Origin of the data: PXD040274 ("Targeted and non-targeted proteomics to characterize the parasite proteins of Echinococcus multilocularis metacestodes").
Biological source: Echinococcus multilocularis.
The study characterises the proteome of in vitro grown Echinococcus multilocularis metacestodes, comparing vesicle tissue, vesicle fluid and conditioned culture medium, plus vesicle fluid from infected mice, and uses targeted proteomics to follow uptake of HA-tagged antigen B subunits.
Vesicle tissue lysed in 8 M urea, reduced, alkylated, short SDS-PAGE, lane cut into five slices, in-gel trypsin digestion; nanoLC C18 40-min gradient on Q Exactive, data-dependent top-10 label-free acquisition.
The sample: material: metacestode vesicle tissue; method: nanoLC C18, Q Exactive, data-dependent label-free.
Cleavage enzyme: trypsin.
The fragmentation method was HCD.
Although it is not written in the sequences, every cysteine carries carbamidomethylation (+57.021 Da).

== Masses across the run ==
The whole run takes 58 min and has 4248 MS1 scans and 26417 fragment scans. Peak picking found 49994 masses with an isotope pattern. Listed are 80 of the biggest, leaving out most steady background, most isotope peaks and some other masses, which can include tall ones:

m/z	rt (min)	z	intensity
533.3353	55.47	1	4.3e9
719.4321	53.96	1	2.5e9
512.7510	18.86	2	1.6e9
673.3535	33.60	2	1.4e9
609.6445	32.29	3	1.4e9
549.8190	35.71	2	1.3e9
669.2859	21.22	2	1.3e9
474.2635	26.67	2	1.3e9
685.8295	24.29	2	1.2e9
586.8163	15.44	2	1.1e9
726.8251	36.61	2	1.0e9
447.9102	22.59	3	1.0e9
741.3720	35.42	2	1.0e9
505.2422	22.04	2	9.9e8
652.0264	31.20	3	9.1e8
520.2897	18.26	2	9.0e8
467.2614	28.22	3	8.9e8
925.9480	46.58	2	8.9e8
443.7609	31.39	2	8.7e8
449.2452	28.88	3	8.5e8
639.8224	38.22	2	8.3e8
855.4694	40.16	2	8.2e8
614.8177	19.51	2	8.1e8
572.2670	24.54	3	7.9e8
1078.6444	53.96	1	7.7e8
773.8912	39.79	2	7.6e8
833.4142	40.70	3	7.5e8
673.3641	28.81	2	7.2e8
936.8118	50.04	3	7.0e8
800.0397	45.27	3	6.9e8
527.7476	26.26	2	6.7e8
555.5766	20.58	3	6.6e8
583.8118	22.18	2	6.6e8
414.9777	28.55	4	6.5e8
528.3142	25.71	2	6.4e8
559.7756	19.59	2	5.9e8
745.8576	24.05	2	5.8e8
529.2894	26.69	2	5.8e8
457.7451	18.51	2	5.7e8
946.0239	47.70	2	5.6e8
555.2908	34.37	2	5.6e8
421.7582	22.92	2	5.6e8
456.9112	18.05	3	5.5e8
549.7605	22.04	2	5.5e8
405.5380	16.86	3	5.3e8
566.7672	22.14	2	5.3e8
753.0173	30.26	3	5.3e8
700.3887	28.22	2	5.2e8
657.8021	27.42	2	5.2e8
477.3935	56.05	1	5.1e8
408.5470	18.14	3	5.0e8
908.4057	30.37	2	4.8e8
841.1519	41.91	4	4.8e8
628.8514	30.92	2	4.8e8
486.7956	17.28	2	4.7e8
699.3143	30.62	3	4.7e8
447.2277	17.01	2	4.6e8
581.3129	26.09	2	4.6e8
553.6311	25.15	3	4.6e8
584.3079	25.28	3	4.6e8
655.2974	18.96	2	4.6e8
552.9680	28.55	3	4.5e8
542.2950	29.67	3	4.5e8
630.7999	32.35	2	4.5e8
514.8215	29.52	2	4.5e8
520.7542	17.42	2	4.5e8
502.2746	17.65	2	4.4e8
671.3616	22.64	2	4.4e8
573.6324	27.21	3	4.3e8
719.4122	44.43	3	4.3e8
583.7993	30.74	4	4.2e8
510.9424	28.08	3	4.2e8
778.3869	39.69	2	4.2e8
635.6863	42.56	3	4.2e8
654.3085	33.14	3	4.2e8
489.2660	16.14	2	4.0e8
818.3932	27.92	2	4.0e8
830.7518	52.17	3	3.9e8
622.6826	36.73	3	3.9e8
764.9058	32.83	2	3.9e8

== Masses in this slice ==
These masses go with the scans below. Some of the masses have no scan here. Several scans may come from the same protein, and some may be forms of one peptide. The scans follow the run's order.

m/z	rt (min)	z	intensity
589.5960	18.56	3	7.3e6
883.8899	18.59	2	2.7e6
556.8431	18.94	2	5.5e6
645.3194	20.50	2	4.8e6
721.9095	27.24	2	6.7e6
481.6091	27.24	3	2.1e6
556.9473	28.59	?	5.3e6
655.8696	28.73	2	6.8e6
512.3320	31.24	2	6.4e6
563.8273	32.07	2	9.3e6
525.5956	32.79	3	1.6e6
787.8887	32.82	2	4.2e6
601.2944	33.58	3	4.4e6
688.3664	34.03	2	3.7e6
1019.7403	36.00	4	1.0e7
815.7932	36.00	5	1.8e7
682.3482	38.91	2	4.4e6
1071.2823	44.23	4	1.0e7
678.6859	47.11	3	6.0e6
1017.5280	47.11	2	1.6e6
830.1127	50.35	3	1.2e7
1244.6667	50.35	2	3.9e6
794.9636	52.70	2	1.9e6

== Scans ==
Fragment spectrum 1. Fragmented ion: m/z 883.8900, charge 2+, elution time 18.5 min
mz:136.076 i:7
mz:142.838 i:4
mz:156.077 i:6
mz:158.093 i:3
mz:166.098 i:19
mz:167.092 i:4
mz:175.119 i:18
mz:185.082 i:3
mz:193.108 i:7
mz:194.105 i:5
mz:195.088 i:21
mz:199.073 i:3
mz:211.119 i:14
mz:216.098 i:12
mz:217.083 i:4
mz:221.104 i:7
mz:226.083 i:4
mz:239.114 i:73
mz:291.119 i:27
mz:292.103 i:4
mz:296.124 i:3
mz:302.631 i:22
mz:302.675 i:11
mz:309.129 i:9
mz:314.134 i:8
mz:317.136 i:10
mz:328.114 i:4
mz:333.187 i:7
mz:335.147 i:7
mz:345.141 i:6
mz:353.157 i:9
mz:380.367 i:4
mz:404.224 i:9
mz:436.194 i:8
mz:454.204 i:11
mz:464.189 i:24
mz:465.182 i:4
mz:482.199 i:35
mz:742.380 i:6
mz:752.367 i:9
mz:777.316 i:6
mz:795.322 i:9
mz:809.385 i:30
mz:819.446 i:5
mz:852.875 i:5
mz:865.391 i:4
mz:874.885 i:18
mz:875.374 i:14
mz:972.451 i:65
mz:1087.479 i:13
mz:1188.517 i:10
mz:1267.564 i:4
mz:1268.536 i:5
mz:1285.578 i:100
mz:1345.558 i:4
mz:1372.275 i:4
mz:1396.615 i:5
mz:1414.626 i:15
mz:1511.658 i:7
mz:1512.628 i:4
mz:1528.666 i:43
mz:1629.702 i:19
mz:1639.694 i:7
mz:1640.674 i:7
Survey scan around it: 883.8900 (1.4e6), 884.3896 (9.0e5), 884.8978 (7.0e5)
Top hit: HTNEPTDYGGYQASAR (firm, 99%)
Explained peaks:
y(1): 175.119
y(3): 333.187
y(4): 404.224
y(7): 752.367
y(8): 809.385
y(9): 972.451
y(10): 1087.479
y(11): 1188.517
y(12): 1285.578
y(13): 1414.626
y(14): 1528.666
y(15): 1629.702
b(2): 239.114
b(3): 353.157
b(4): 482.199
b(7): 795.322
y(1)-NH3: 158.093
y(12)-H2O: 1267.564
y(13)-H2O: 1396.615
b(2)-H2O: 221.104
b(3)-H2O: 335.147
b(4)-H2O: 464.189
b(7)-H2O: 777.316
a(2): 211.119
a(4): 454.204
p-H2O 2+: 874.885
p-NH3 2+: 875.374
int TN: 216.098
int TD: 217.083
int PTD-H2O: 296.124
int PTD: 314.134
int TNE: 345.141
imm(Y): 136.076

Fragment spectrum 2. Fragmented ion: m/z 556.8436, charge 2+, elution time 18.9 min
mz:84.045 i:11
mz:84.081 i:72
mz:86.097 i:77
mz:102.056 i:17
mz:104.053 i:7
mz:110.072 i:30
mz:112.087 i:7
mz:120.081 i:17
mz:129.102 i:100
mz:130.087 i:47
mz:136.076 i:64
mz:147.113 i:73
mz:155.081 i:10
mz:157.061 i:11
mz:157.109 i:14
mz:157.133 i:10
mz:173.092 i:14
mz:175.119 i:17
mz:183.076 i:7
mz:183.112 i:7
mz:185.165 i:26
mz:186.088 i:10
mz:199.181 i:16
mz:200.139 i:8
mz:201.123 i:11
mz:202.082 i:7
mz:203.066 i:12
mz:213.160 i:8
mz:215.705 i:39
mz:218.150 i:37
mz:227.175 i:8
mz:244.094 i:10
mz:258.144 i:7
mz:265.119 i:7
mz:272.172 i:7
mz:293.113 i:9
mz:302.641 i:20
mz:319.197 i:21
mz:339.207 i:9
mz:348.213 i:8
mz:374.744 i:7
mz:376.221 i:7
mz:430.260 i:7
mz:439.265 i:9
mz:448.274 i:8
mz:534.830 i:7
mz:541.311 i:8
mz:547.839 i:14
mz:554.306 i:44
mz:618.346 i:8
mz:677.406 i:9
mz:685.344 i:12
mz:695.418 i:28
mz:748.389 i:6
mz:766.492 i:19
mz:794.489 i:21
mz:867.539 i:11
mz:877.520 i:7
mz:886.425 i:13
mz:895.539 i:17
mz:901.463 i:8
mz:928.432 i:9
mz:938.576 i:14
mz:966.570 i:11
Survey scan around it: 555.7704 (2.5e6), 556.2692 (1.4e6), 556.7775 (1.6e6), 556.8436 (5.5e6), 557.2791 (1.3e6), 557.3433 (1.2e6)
Top hit: RPAVLGTVTAK (firm, 99%)
Explained peaks:
y(1): 147.113
y(2): 218.150
y(3): 319.197
y(9) 2+: 430.260
b(7): 695.418
b(7) 2+: 348.213
b(8): 794.489
b(9): 895.539
b(9) 2+: 448.274
b(10): 966.570
y(1)-H2O: 129.102
y(1)-NH3: 130.087
y(2)-H2O: 200.139
y(2)-NH3: 201.123
y(10)-H2O: 938.576
b(7)-H2O: 677.406
b(7)-H2O 2+: 339.207
b(9)-H2O: 877.520
b(9)-H2O 2+: 439.265
a(8): 766.492
a(9): 867.539
p-H2O 2+: 547.839
int GTV: 258.144
imm(K-NH3): 84.081
imm(L/I): 86.097
imm(R-NH3): 112.087

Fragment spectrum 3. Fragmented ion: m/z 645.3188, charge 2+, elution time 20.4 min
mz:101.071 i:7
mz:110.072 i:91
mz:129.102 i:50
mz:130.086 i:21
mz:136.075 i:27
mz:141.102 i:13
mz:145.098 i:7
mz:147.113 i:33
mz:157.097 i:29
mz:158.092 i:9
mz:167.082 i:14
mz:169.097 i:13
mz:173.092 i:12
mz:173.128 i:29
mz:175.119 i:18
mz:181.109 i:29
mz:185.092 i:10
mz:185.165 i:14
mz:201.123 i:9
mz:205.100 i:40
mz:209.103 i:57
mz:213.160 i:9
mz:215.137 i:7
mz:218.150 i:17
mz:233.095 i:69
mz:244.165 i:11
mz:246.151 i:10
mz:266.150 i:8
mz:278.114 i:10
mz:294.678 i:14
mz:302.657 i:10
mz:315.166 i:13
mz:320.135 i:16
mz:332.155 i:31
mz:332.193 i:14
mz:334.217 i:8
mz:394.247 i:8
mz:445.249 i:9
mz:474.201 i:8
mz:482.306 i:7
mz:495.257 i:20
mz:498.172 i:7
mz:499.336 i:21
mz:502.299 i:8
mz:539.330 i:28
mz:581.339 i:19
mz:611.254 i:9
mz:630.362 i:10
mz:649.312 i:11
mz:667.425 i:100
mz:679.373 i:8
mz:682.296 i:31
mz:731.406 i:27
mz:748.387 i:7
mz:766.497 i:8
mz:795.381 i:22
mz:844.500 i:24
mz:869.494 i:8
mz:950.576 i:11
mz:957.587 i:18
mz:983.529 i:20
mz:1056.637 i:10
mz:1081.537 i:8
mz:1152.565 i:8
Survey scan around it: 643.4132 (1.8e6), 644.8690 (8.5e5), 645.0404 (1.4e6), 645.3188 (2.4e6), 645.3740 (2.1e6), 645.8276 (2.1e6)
Top hit: HAECIAIYNAK (firm, 99%)
Explained peaks:
y(1): 147.113
y(2): 218.150
y(3): 332.193
y(4): 495.257
y(6): 679.373
y(9): 1081.537
y(10): 1152.565
b(2): 209.103
b(4): 498.172
b(5): 611.254
b(6): 682.296
b(7): 795.381
y(1)-H2O: 129.102
y(1)-NH3: 130.086
y(2)-NH3: 201.123
y(3)-NH3: 315.166
b(3)-H2O: 320.135
a(2): 181.109
int AECI: 474.201
imm(H): 110.072
imm(Y): 136.075

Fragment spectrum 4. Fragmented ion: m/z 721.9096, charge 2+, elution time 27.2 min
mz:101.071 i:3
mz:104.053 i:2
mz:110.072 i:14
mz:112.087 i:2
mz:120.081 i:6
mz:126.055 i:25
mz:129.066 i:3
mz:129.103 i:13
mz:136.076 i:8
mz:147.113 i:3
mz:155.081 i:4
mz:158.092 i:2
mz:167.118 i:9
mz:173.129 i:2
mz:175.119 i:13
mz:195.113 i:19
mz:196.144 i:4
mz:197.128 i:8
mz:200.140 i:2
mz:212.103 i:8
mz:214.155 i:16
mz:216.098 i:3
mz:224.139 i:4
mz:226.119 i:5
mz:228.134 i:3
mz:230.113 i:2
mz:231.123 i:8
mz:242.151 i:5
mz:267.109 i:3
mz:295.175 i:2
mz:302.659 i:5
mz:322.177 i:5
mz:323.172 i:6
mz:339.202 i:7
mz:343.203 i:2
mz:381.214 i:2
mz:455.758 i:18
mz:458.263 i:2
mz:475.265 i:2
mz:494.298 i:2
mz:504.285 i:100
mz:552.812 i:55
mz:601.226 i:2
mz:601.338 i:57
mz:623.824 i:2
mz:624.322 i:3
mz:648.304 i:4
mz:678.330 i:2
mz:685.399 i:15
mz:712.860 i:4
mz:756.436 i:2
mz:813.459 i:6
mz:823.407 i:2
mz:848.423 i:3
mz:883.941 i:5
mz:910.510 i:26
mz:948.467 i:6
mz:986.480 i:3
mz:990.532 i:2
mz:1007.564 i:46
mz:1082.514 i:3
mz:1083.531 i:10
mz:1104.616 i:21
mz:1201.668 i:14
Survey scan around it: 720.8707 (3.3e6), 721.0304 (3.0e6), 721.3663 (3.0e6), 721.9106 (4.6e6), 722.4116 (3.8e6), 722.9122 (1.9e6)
Top hit: QLPPPPGAPIAATGR (firm, 99%)
Explained peaks:
y(1): 175.119
y(5): 475.265
y(7): 685.399
y(7) 2+: 343.203
y(8): 756.436
y(9): 813.459
y(10): 910.510
y(10) 2+: 455.758
y(11): 1007.564
y(11) 2+: 504.285
y(12): 1104.616
y(12) 2+: 552.812
y(13): 1201.668
y(13) 2+: 601.338
b(2): 242.151
b(3): 339.202
y(1)-NH3: 158.092
y(11)-NH3: 990.532
b(2)-H2O: 224.139
b(3)-NH3: 322.177
a(1): 101.071
a(2): 214.155
int GA: 129.066
int PG: 155.081
int PP-CO: 167.118
int PP: 195.113
int ATG-H2O: 212.103
int PGA: 226.119
int ATG: 230.113
int PPGA: 323.172
imm(R-NH3): 112.087

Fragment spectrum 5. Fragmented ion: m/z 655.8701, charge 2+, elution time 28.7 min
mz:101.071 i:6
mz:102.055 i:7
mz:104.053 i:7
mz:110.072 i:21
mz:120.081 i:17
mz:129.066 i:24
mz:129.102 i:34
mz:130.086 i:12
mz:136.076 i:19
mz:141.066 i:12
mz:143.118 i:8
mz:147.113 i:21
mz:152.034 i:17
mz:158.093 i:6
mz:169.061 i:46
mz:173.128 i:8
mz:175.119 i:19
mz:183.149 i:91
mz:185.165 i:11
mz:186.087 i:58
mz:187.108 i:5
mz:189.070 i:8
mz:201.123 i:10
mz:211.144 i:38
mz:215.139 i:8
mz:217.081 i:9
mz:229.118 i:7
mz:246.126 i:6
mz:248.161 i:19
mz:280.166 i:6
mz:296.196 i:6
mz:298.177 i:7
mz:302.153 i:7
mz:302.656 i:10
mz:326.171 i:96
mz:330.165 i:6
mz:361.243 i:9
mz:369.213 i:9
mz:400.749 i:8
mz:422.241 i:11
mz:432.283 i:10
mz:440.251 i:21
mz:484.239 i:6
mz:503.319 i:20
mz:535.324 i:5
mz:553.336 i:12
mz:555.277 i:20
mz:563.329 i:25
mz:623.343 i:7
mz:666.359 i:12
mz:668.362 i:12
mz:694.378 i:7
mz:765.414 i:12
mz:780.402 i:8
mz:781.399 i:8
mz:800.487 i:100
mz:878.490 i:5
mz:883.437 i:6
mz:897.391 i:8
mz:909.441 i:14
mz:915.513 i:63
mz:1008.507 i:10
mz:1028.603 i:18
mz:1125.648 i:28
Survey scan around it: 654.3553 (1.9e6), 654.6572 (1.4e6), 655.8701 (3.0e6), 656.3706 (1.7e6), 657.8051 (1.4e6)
Top hit: GQPLDPTVAAITK (firm, 99%)
Explained peaks:
y(1): 147.113
y(2): 248.161
y(3): 361.243
y(4): 432.283
y(5): 503.319
y(8): 800.487
y(8) 2+: 400.749
y(9): 915.513
y(10): 1028.603
y(11): 1125.648
y(11) 2+: 563.329
b(2): 186.087
y(1)-H2O: 129.102
y(1)-NH3: 130.086
b(2)-NH3: 169.061
a(2): 158.093
int PTV-H2O: 280.166
int PTV: 298.177
int PLD: 326.171
int PTVA: 369.213
int PTVAA: 440.251
int PTVAAI: 553.336
int PLDPTV: 623.343
imm(Q): 101.071

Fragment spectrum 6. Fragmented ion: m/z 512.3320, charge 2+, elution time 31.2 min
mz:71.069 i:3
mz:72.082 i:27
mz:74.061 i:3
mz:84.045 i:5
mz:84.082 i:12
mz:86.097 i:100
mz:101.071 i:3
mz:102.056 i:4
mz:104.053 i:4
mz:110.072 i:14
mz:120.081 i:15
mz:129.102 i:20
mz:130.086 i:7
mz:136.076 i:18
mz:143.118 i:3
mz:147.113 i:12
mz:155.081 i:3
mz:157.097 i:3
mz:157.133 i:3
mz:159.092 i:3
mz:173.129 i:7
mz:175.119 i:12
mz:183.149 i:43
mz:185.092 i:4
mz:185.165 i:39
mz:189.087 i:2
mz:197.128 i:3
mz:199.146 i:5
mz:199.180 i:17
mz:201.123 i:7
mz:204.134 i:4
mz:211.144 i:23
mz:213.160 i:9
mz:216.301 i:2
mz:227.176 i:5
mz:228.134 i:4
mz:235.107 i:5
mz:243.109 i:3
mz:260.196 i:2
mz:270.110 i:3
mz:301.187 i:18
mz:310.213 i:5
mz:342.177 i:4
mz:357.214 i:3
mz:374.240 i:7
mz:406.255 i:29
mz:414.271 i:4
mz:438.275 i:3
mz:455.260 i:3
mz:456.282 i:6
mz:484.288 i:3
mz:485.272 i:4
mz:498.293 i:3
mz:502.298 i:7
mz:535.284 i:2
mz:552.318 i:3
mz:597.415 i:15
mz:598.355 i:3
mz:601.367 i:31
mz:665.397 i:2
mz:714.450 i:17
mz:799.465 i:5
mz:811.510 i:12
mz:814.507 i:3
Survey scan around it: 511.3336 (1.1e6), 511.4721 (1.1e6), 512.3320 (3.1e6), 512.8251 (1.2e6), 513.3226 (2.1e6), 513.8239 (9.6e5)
Top hit: LVPLVQNLK (firm, 99%)
Explained peaks:
y(1): 147.113
y(2): 260.196
y(3): 374.240
y(4): 502.298
y(5): 601.367
y(5) 2+: 301.187
y(6): 714.450
y(7): 811.510
y(7) 2+: 406.255
b(2): 213.160
b(3): 310.213
y(1)-H2O: 129.102
y(1)-NH3: 130.086
y(3)-NH3: 357.214
y(4)-H2O: 484.288
y(4)-NH3: 485.272
a(2): 185.165
int PL-CO: 183.149
int VP: 197.128
int PL: 211.144
int VQ: 228.134
int QN: 243.109
int VQN: 342.177
int LVQN: 455.260
int PLVQN: 552.318
int PLVQNL: 665.397
imm(V): 72.082
imm(Q-NH3): 84.045
imm(K-NH3): 84.082
imm(L/I): 86.097
imm(Q): 101.071

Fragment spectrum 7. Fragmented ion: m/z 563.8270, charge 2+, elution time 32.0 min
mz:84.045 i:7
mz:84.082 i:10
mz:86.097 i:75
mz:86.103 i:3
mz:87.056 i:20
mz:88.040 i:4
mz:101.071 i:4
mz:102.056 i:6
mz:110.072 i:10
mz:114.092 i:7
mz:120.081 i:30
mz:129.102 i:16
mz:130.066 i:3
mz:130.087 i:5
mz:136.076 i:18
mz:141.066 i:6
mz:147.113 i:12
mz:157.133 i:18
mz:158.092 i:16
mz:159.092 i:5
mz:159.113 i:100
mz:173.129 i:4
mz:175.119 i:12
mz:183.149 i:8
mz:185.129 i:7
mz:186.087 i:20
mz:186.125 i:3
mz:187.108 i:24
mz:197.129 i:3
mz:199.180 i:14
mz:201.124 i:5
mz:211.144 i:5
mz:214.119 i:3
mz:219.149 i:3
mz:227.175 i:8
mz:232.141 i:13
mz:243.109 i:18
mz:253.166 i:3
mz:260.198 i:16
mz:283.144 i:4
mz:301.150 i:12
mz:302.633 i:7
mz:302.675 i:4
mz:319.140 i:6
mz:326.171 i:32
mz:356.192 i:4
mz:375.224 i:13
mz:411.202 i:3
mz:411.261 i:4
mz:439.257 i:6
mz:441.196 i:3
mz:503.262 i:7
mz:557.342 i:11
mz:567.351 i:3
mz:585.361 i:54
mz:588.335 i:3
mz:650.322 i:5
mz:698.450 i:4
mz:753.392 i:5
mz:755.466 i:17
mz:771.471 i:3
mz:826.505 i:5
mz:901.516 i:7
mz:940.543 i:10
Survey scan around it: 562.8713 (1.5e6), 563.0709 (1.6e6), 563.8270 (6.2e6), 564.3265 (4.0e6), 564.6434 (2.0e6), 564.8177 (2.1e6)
Top hit: SVNAGLPIDLK (firm, 99%)
Explained peaks:
y(1): 147.113
y(2): 260.198
y(3): 375.224
y(5): 585.361
y(6): 698.450
y(7): 755.466
y(8): 826.505
y(9): 940.543
b(2): 187.108
b(3): 301.150
y(1)-H2O: 129.102
y(1)-NH3: 130.087
y(5)-H2O: 567.351
b(3)-H2O: 283.144
b(5)-H2O: 411.202
a(2): 159.113
int NA-CO: 158.092
int LP-CO: 183.149
int NA: 186.087
int VN-CO: 186.125
int LP: 211.144
int VN: 214.119
int NAG: 243.109
int PID: 326.171
int NAGL: 356.192
int LPID: 439.257
imm(K-NH3): 84.082
imm(L/I): 86.097
imm(N): 87.056
imm(D): 88.040

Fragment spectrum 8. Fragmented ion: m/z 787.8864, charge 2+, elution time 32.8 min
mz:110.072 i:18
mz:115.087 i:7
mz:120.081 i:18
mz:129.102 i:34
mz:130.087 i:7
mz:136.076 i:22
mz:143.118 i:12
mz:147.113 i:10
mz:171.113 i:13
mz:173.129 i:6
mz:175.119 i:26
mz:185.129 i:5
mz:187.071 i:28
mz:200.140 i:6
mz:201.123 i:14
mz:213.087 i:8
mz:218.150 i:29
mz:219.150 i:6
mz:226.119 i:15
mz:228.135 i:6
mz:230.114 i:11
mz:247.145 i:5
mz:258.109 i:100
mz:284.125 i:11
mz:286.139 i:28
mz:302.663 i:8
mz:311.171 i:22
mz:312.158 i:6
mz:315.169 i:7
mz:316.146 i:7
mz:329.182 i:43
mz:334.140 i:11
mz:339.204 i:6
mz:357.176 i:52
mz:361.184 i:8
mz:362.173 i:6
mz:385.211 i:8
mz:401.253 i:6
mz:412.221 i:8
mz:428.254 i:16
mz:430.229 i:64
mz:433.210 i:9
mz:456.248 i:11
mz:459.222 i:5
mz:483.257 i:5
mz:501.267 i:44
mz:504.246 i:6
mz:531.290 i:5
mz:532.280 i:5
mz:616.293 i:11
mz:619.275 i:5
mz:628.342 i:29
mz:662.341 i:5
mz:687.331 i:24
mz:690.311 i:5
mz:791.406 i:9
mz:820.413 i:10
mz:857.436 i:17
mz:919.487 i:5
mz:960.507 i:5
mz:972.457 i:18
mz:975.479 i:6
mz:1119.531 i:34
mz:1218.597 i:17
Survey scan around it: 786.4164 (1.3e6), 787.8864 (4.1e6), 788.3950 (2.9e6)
Top hit: ADAVVFDAVADAPDAK (firm, 99%)
Explained peaks:
y(1): 147.113
y(2): 218.150
y(4): 430.229
y(5): 501.267
y(6): 616.293
y(7): 687.331
y(9): 857.436
y(10): 972.457
y(11): 1119.531
y(12): 1218.597
b(2): 187.071
b(3): 258.109
b(4): 357.176
b(5): 456.248
y(1)-H2O: 129.102
y(1)-NH3: 130.087
y(2)-H2O: 200.140
y(2)-NH3: 201.123
y(3)-H2O: 315.169
y(4)-H2O: 412.221
y(5)-H2O: 483.257
a(3): 230.114
a(4): 329.182
int AV-CO: 143.118
int AV: 171.113
int PD: 213.087
int VF-CO: 219.150
int VF: 247.145
int DAP: 284.125
int DAV: 286.139
int FDA: 334.140
int VFD: 362.173
int VFDA: 433.210
imm(F): 120.081

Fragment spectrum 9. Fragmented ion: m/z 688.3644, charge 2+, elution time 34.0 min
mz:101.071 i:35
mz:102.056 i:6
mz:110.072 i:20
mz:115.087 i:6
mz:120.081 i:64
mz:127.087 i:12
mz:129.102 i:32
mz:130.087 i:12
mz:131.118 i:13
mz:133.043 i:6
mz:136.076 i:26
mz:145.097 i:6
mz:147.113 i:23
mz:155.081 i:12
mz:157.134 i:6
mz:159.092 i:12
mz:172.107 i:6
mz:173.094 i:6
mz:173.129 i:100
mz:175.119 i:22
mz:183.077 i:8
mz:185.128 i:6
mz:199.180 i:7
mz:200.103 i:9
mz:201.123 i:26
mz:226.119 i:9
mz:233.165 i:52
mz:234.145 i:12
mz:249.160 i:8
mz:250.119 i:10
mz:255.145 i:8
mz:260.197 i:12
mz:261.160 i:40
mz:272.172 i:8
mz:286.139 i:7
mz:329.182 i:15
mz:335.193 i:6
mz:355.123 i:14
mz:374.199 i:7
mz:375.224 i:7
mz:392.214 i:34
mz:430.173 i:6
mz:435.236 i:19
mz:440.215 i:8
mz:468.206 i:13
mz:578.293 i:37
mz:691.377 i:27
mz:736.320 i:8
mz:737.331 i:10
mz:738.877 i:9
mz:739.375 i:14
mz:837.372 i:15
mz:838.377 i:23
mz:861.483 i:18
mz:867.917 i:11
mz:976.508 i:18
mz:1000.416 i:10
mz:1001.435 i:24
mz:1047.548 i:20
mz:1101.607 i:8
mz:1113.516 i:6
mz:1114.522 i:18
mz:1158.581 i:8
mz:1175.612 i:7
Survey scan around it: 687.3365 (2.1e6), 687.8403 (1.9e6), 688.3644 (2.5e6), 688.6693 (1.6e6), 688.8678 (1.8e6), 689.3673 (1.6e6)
Top hit: SIQADGLLWGTSK (firm, 99%)
Explained peaks:
y(1): 147.113
y(2): 234.145
y(3): 335.193
y(4): 392.214
y(5): 578.293
y(6): 691.377
y(8): 861.483
y(9): 976.508
y(10): 1047.548
y(11): 1175.612
b(2): 201.123
b(3): 329.182
y(1)-H2O: 129.102
y(1)-NH3: 130.087
y(4)-H2O: 374.199
y(11)-NH3: 1158.581
a(2): 173.129
int DGL: 286.139
imm(Q): 101.071
imm(W): 159.092

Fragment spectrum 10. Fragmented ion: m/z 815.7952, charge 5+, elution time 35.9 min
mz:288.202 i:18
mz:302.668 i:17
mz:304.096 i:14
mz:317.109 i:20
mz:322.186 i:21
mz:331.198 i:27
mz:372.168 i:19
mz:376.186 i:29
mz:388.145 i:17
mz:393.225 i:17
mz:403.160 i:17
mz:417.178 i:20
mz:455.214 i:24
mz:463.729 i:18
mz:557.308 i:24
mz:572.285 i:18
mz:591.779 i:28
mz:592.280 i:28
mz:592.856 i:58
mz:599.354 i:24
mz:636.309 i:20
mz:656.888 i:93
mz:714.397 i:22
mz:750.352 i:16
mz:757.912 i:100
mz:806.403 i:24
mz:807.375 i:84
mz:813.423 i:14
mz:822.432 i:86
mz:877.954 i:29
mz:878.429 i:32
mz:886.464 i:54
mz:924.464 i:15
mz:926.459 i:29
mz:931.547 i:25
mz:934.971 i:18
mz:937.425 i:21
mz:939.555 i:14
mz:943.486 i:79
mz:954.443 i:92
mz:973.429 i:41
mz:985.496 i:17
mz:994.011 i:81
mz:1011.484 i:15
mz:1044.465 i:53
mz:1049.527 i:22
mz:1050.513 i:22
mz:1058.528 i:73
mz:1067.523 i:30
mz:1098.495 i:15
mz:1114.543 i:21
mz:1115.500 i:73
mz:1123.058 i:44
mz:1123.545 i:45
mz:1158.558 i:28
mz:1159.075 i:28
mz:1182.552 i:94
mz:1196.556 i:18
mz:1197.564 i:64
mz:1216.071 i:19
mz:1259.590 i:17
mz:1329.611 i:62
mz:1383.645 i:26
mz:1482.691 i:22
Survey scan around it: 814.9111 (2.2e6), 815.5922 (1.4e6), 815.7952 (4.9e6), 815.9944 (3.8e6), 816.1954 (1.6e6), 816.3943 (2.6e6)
Top hit: AIHANENGFLDFINSDAEETNQESDQPRPPAQHIIR selected as M+1 (firm, 98%)
Explained peaks:
y(2): 288.202
y(8): 931.547
y(10) 2+: 592.856
y(11) 2+: 656.888
y(12) 2+: 714.397
y(13) 2+: 757.912
y(14) 2+: 822.432
y(15) 2+: 886.464
y(16) 2+: 943.486
y(17) 2+: 994.011
y(18) 2+: 1058.528
y(19) 2+: 1123.058
y(20) 2+: 1158.558
y(21) 2+: 1216.071
y(22) 2+: 1259.590
b(3): 322.186
b(4): 393.225
b(6): 636.309
b(7): 750.352
b(8): 807.375
b(9): 954.443
b(10): 1067.523
b(11): 1182.552
b(11) 2+: 591.779
b(12): 1329.611
b(19) 2+: 1044.465
y(14)-H2O 2+: 813.423
y(15)-NH3 2+: 877.954
y(16)-NH3 2+: 934.971
y(17)-NH3 2+: 985.496
y(19)-NH3 2+: 1114.543
b(9)-NH3: 937.425
b(10)-H2O: 1049.527
int NSD: 317.109
int FLD: 376.186
int NSDA: 388.145
b(11) 2+ isotope: 592.280

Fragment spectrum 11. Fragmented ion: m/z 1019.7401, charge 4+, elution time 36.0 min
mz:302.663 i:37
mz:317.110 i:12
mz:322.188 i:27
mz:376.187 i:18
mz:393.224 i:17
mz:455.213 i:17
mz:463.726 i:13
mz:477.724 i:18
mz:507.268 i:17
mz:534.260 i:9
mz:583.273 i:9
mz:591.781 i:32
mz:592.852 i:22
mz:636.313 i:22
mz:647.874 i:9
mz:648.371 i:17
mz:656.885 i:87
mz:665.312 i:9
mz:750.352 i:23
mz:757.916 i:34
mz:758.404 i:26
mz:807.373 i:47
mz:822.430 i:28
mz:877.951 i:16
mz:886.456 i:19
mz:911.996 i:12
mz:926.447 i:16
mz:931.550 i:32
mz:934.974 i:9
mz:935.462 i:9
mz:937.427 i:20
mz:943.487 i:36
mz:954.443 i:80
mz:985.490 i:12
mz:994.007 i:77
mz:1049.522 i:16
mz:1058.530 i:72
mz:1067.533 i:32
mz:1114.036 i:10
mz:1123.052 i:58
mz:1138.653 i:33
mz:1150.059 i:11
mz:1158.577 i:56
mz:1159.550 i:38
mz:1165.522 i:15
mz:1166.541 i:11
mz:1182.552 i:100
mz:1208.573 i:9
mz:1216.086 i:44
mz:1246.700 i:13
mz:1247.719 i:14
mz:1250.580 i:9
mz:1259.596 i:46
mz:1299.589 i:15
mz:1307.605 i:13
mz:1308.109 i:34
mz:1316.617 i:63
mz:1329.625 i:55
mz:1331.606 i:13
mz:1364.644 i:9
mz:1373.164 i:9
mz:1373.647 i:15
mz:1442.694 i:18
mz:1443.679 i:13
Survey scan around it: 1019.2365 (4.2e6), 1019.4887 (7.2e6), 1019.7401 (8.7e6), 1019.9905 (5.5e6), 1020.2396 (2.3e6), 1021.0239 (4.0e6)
Top hit: AIHANENGFLDFINSDAEETNQESDQPRPPAQHIIR selected as M+2 (firm, 99%)
Explained peaks:
y(8): 931.550
y(10) 2+: 592.852
y(11) 2+: 656.885
y(13) 2+: 757.916
y(14) 2+: 822.430
y(15) 2+: 886.456
y(16) 2+: 943.487
y(17) 2+: 994.007
y(18) 2+: 1058.530
y(19) 2+: 1123.052
y(20) 2+: 1158.577
y(21) 2+: 1216.086
y(22) 2+: 1259.596
y(23) 2+: 1316.617
y(24) 2+: 1373.164
b(3): 322.188
b(4): 393.224
b(5): 507.268
b(6): 636.313
b(7): 750.352
b(8): 807.373
b(9): 954.443
b(9) 2+: 477.724
b(10): 1067.533
b(10) 2+: 534.260
b(11): 1182.552
b(11) 2+: 591.781
b(12): 1329.625
b(12) 2+: 665.312
b(13): 1442.694
y(11)-NH3 2+: 648.371
y(15)-NH3 2+: 877.951
y(16)-NH3 2+: 934.974
y(17)-NH3 2+: 985.490
y(19)-H2O 2+: 1114.036
y(20)-NH3 2+: 1150.059
y(22)-H2O 2+: 1250.580
y(23)-H2O 2+: 1307.605
y(23)-NH3 2+: 1308.109
y(24)-NH3 2+: 1364.644
b(9)-NH3: 937.427
b(10)-H2O: 1049.522
b(11)-NH3: 1165.522
b(11)-NH3 2+: 583.273
a(9): 926.447
int NSD: 317.110
int FLD: 376.187

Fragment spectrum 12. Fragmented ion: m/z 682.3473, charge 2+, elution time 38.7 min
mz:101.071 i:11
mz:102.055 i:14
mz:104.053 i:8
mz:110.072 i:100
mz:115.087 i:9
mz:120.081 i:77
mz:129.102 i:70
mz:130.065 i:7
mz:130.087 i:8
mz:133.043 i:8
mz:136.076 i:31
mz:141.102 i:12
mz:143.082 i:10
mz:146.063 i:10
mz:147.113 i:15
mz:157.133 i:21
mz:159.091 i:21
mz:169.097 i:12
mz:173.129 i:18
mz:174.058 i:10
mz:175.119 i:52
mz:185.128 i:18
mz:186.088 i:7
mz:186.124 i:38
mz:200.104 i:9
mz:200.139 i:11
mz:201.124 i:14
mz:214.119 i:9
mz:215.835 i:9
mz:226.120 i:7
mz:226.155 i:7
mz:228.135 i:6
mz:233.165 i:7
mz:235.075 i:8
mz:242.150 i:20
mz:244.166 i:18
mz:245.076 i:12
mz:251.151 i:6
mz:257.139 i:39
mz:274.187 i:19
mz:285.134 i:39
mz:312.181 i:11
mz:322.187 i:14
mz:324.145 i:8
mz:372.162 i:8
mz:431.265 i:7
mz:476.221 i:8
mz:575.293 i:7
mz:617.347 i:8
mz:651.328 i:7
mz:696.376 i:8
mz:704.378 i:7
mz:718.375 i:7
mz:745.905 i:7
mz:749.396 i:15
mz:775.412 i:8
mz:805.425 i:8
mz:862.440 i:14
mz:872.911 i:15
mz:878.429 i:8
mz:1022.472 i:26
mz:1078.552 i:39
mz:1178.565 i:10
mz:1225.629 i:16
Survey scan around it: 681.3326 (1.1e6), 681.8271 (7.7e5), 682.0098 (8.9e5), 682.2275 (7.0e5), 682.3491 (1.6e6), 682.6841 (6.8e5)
Top hit: no reliable match

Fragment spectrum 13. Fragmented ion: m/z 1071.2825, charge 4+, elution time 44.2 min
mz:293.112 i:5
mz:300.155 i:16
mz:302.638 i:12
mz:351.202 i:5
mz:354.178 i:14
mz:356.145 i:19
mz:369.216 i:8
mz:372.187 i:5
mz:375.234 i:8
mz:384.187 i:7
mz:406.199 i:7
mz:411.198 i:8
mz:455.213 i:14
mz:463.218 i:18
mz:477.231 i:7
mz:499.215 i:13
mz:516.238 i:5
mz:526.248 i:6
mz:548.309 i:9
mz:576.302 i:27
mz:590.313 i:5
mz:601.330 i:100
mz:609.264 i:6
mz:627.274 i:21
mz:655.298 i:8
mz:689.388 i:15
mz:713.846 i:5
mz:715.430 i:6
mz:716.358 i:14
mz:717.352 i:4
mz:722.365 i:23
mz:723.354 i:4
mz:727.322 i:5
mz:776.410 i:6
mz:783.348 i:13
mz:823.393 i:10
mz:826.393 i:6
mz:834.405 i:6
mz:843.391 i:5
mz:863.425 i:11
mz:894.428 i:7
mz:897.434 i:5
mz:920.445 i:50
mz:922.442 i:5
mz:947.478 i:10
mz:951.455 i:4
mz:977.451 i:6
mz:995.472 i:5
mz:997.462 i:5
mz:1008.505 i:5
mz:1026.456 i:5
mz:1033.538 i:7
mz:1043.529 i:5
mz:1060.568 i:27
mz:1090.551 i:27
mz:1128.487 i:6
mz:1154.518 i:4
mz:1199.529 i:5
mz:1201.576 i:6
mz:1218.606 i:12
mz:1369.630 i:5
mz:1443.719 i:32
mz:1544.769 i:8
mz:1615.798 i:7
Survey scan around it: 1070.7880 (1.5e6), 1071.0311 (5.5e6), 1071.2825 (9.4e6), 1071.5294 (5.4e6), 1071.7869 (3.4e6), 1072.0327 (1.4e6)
Top hit: AVEYLISGNLPEEVAEQPASQDQPVATPQQGIGFDPESLR selected as M+2 (good, 85%)
Explained peaks:
y(3): 375.234
y(5): 601.330
y(6): 716.358
y(7): 863.425
y(8): 920.445
y(9): 1033.538
y(10): 1090.551
y(11): 1218.606
y(13): 1443.719
y(13) 2+: 722.365
y(14): 1544.769
y(15): 1615.798
b(3): 300.155
b(4): 463.218
b(5): 576.302
b(6): 689.388
b(9): 947.478
b(10): 1060.568
y(11)-NH3: 1201.576
y(13)-NH3 2+: 713.846
a(5): 548.309
int EY: 293.112
int PQQ: 354.178
int PEE: 356.145
int PVAT: 369.216
int ISGN: 372.187
int QPAS: 384.187
int EYL: 406.199
int PQQG: 411.198
int PEEV: 455.213
int PASQD: 499.215
int PEEVA: 526.248
int PASQDQ: 627.274
int PEEVAE: 655.298

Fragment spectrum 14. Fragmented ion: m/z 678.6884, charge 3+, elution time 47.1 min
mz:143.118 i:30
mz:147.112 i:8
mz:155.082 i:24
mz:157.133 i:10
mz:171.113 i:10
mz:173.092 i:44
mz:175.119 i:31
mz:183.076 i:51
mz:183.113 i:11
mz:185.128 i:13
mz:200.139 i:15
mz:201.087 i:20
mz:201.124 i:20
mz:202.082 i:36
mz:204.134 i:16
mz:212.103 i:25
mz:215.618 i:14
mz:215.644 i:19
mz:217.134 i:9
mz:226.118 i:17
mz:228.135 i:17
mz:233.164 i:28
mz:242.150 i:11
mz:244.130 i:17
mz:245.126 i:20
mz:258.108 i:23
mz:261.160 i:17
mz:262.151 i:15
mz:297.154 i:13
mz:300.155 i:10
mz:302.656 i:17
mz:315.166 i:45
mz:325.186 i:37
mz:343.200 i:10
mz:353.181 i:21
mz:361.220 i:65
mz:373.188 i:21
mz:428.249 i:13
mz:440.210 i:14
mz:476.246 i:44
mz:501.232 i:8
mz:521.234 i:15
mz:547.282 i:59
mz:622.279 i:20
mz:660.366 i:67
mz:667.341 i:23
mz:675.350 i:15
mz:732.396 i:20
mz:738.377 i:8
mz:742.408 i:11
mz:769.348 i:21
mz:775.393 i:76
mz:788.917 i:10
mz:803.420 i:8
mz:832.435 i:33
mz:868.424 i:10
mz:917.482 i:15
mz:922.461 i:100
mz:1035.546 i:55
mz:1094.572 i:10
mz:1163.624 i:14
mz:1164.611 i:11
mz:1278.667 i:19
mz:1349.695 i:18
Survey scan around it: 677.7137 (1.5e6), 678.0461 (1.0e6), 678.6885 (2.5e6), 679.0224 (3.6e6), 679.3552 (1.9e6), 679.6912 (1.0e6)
Top hit: EAGLSNLADKLFDLADVSR (firm, 99%)
Explained peaks:
y(1): 175.119
y(2): 262.151
y(3): 361.220
y(4): 476.246
y(5): 547.282
y(6): 660.366
y(7): 775.393
y(8): 922.461
y(9): 1035.546
y(11): 1278.667
y(12): 1349.695
y(12) 2+: 675.350
y(14) 2+: 788.917
y(15) 2+: 832.435
y(17) 2+: 917.482
b(2): 201.087
b(3): 258.108
y(2)-NH3: 245.126
b(2)-H2O: 183.076
b(4)-H2O: 353.181
b(5)-H2O: 440.210
b(7)-H2O: 667.341
b(8)-H2O: 738.377
b(11)-H2O: 1094.572
a(2): 173.092
int GL-CO: 143.118
int LA-CO: 157.133
int GL: 171.113
int LS-H2O: 183.113
int LA: 185.128
int NL-CO: 200.139
int LS: 201.124
int SN: 202.082
int NL: 228.135
int LF-CO: 233.164
int AGL: 242.150
int DK: 244.130
int LF: 261.160
int LSN-H2O: 297.154
int LAD: 300.155
int LSN: 315.166
int LSNL: 428.249

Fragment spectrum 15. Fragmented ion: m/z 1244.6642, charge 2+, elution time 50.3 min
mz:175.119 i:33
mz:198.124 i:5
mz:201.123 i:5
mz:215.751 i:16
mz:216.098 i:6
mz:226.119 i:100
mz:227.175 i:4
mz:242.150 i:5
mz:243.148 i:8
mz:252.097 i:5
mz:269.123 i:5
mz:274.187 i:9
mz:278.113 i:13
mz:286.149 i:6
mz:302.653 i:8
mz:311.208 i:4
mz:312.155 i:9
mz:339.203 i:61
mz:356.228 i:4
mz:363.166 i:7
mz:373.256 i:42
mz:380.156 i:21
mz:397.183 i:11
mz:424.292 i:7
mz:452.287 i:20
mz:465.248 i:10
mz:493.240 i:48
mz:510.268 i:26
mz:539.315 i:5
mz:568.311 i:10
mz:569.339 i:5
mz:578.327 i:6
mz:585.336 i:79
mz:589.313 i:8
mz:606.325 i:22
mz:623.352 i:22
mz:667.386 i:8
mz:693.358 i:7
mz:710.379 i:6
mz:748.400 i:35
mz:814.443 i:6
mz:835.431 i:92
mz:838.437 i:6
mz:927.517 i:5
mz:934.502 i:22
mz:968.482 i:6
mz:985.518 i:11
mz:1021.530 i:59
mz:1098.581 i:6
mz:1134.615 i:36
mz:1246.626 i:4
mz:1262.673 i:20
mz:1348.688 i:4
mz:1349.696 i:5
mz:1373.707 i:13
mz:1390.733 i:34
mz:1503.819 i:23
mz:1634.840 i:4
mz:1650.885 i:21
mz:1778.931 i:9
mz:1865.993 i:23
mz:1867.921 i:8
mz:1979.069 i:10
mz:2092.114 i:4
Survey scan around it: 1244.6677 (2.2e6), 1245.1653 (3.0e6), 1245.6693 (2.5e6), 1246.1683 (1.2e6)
Top hit: GNPQLLSQFIQQLSVSYPDVVR (firm, 99%)
Explained peaks:
y(1): 175.119
y(2): 274.187
y(3): 373.256
y(5): 585.336
y(6): 748.400
y(7): 835.431
y(8): 934.502
y(9): 1021.530
y(10): 1134.615
y(11): 1262.673
y(12): 1390.733
y(13): 1503.819
y(14): 1650.885
y(15): 1778.931
y(16): 1865.993
y(17): 1979.069
b(3): 269.123
b(4): 397.183
b(5): 510.268
b(6): 623.352
b(7): 710.379
b(8): 838.437
b(9): 985.518
y(3)-NH3: 356.228
y(5)-NH3: 568.311
y(12)-NH3: 1373.707
b(3)-NH3: 252.097
b(4)-NH3: 380.156
b(5)-NH3: 493.240
b(6)-NH3: 606.325
b(7)-NH3: 693.358
b(9)-NH3: 968.482
int PQ-CO: 198.124
int LS: 201.123
int SQ: 216.098
int PQ: 226.119
int LL: 227.175
int QL: 242.150
int PDV: 312.155
int PQL: 339.203
int SQF: 363.166
int PQLL: 452.287
int PQLLS: 539.315

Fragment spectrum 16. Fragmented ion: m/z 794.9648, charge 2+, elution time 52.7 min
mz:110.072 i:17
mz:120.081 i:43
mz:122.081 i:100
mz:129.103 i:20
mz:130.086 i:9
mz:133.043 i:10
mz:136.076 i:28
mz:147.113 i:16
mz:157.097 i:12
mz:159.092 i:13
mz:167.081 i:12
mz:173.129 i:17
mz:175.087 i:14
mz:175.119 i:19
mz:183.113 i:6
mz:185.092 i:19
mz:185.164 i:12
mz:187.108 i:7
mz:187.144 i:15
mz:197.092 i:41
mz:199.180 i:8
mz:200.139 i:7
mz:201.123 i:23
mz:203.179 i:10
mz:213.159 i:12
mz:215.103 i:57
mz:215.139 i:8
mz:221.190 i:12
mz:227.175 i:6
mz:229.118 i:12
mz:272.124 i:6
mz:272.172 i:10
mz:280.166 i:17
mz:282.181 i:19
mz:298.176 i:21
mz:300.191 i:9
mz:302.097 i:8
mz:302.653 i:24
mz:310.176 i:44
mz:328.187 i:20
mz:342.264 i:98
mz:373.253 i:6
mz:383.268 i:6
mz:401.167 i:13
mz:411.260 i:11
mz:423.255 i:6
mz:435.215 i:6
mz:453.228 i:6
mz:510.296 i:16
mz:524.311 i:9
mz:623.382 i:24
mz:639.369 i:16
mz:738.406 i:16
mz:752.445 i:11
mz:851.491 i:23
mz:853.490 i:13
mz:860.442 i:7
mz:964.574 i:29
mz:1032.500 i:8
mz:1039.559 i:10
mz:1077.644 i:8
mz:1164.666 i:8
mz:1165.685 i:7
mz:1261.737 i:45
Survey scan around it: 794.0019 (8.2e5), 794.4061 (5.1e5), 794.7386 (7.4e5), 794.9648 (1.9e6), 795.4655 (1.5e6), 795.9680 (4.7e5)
Top hit: [Acetyl]-ATLPSILLDLSLYK (firm, 99%)
Explained peaks:
y(1): 147.113
y(2): 310.176
y(3): 423.255
y(4): 510.296
y(5): 623.382
y(6): 738.406
y(7): 851.491
y(8): 964.574
y(9): 1077.644
y(10): 1164.666
y(11): 1261.737
b(2): 215.103
b(3): 328.187
y(1)-H2O: 129.103
y(1)-NH3: 130.086
b(2)-H2O: 197.092
a(2): 187.108
a(3): 300.191
int LPS-H2O: 280.166
int LPS: 298.176
int LPSI: 411.260
int PSILLD: 639.369
imm(Y): 136.076

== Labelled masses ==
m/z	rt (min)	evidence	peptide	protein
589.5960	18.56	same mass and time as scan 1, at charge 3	HTNEPTDYGGYQASAR	CC2D1B protein (A0A068Y3P5)
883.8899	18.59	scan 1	HTNEPTDYGGYQASAR	CC2D1B protein (A0A068Y3P5)
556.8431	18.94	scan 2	RPAVLGTVTAK	CC2D1B protein (A0A068Y3P5)
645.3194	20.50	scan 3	HAECIAIYNAK	Elongation factor 1 beta (A0A068YBB9)
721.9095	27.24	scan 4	QLPPPPGAPIAATGR	CC2D1B protein (A0A068Y3P5)
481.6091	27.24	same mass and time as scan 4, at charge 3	QLPPPPGAPIAATGR	CC2D1B protein (A0A068Y3P5)
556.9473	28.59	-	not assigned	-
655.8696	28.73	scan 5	GQPLDPTVAAITK	CC2D1B protein (A0A068Y3P5)
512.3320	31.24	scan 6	LVPLVQNLK	Elongation factor 1 beta (A0A068YBB9)
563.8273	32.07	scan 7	SVNAGLPIDLK	CC2D1B protein (A0A068Y3P5)
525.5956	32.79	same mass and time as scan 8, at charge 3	ADAVVFDAVADAPDAK	Elongation factor 1 beta (A0A068YBB9)
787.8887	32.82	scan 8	ADAVVFDAVADAPDAK	Elongation factor 1 beta (A0A068YBB9)
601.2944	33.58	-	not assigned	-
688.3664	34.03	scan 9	SIQADGLLWGTSK	Elongation factor 1 beta (A0A068YBB9)
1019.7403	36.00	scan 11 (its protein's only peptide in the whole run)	AIHANENGFLDFINSDAEETNQESDQPRPPAQHIIR selected as M+2	UV excision repair protein RAD23 (A0A068XXQ2) (rests on one peptide)
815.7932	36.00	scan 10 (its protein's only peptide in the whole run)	AIHANENGFLDFINSDAEETNQESDQPRPPAQHIIR selected as M+1	UV excision repair protein RAD23 (A0A068XXQ2) (rests on one peptide)
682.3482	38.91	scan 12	not assigned	-
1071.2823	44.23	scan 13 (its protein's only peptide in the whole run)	AVEYLISGNLPEEVAEQPASQDQPVATPQQGIGFDPESLR selected as M+2	UV excision repair protein RAD23 (A0A068XXQ2) (rests on one peptide)
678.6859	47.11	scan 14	EAGLSNLADKLFDLADVSR	CC2D1B protein (A0A068Y3P5)
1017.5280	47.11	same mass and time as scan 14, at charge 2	EAGLSNLADKLFDLADVSR	CC2D1B protein (A0A068Y3P5)
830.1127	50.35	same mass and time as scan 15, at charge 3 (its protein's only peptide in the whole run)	GNPQLLSQFIQQLSVSYPDVVR	UV excision repair protein RAD23 (A0A068XXQ2) (rests on one peptide)
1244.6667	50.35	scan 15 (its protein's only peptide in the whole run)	GNPQLLSQFIQQLSVSYPDVVR	UV excision repair protein RAD23 (A0A068XXQ2) (rests on one peptide)
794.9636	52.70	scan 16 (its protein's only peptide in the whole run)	[Acetyl]-ATLPSILLDLSLYK	Kaptin (A0A068Y7K2) (rests on one peptide)

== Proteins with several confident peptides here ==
- Scans 1, 2, 4, 5, 7 and 14: 6 peptides of CC2D1B protein (EmuJ_000693400, A0A068Y3P5). These scans cover residues 384-396, 533-558, 614-632, 719-734 and 767-777 of its 842 residues.
- Scans 3, 6, 8 and 9: 4 peptides of Elongation factor 1 beta (EmuJ_000954000, A0A068YBB9). These scans cover residues 33-48, 113-123 and 159-180 of its 220 residues.
- Scans 10, 11, 13 and 15: 3 peptides of UV excision repair protein RAD23 (EmuJ_000444000, A0A068XXQ2). These scans cover residues 170-209 and 234-291 of its 340 residues.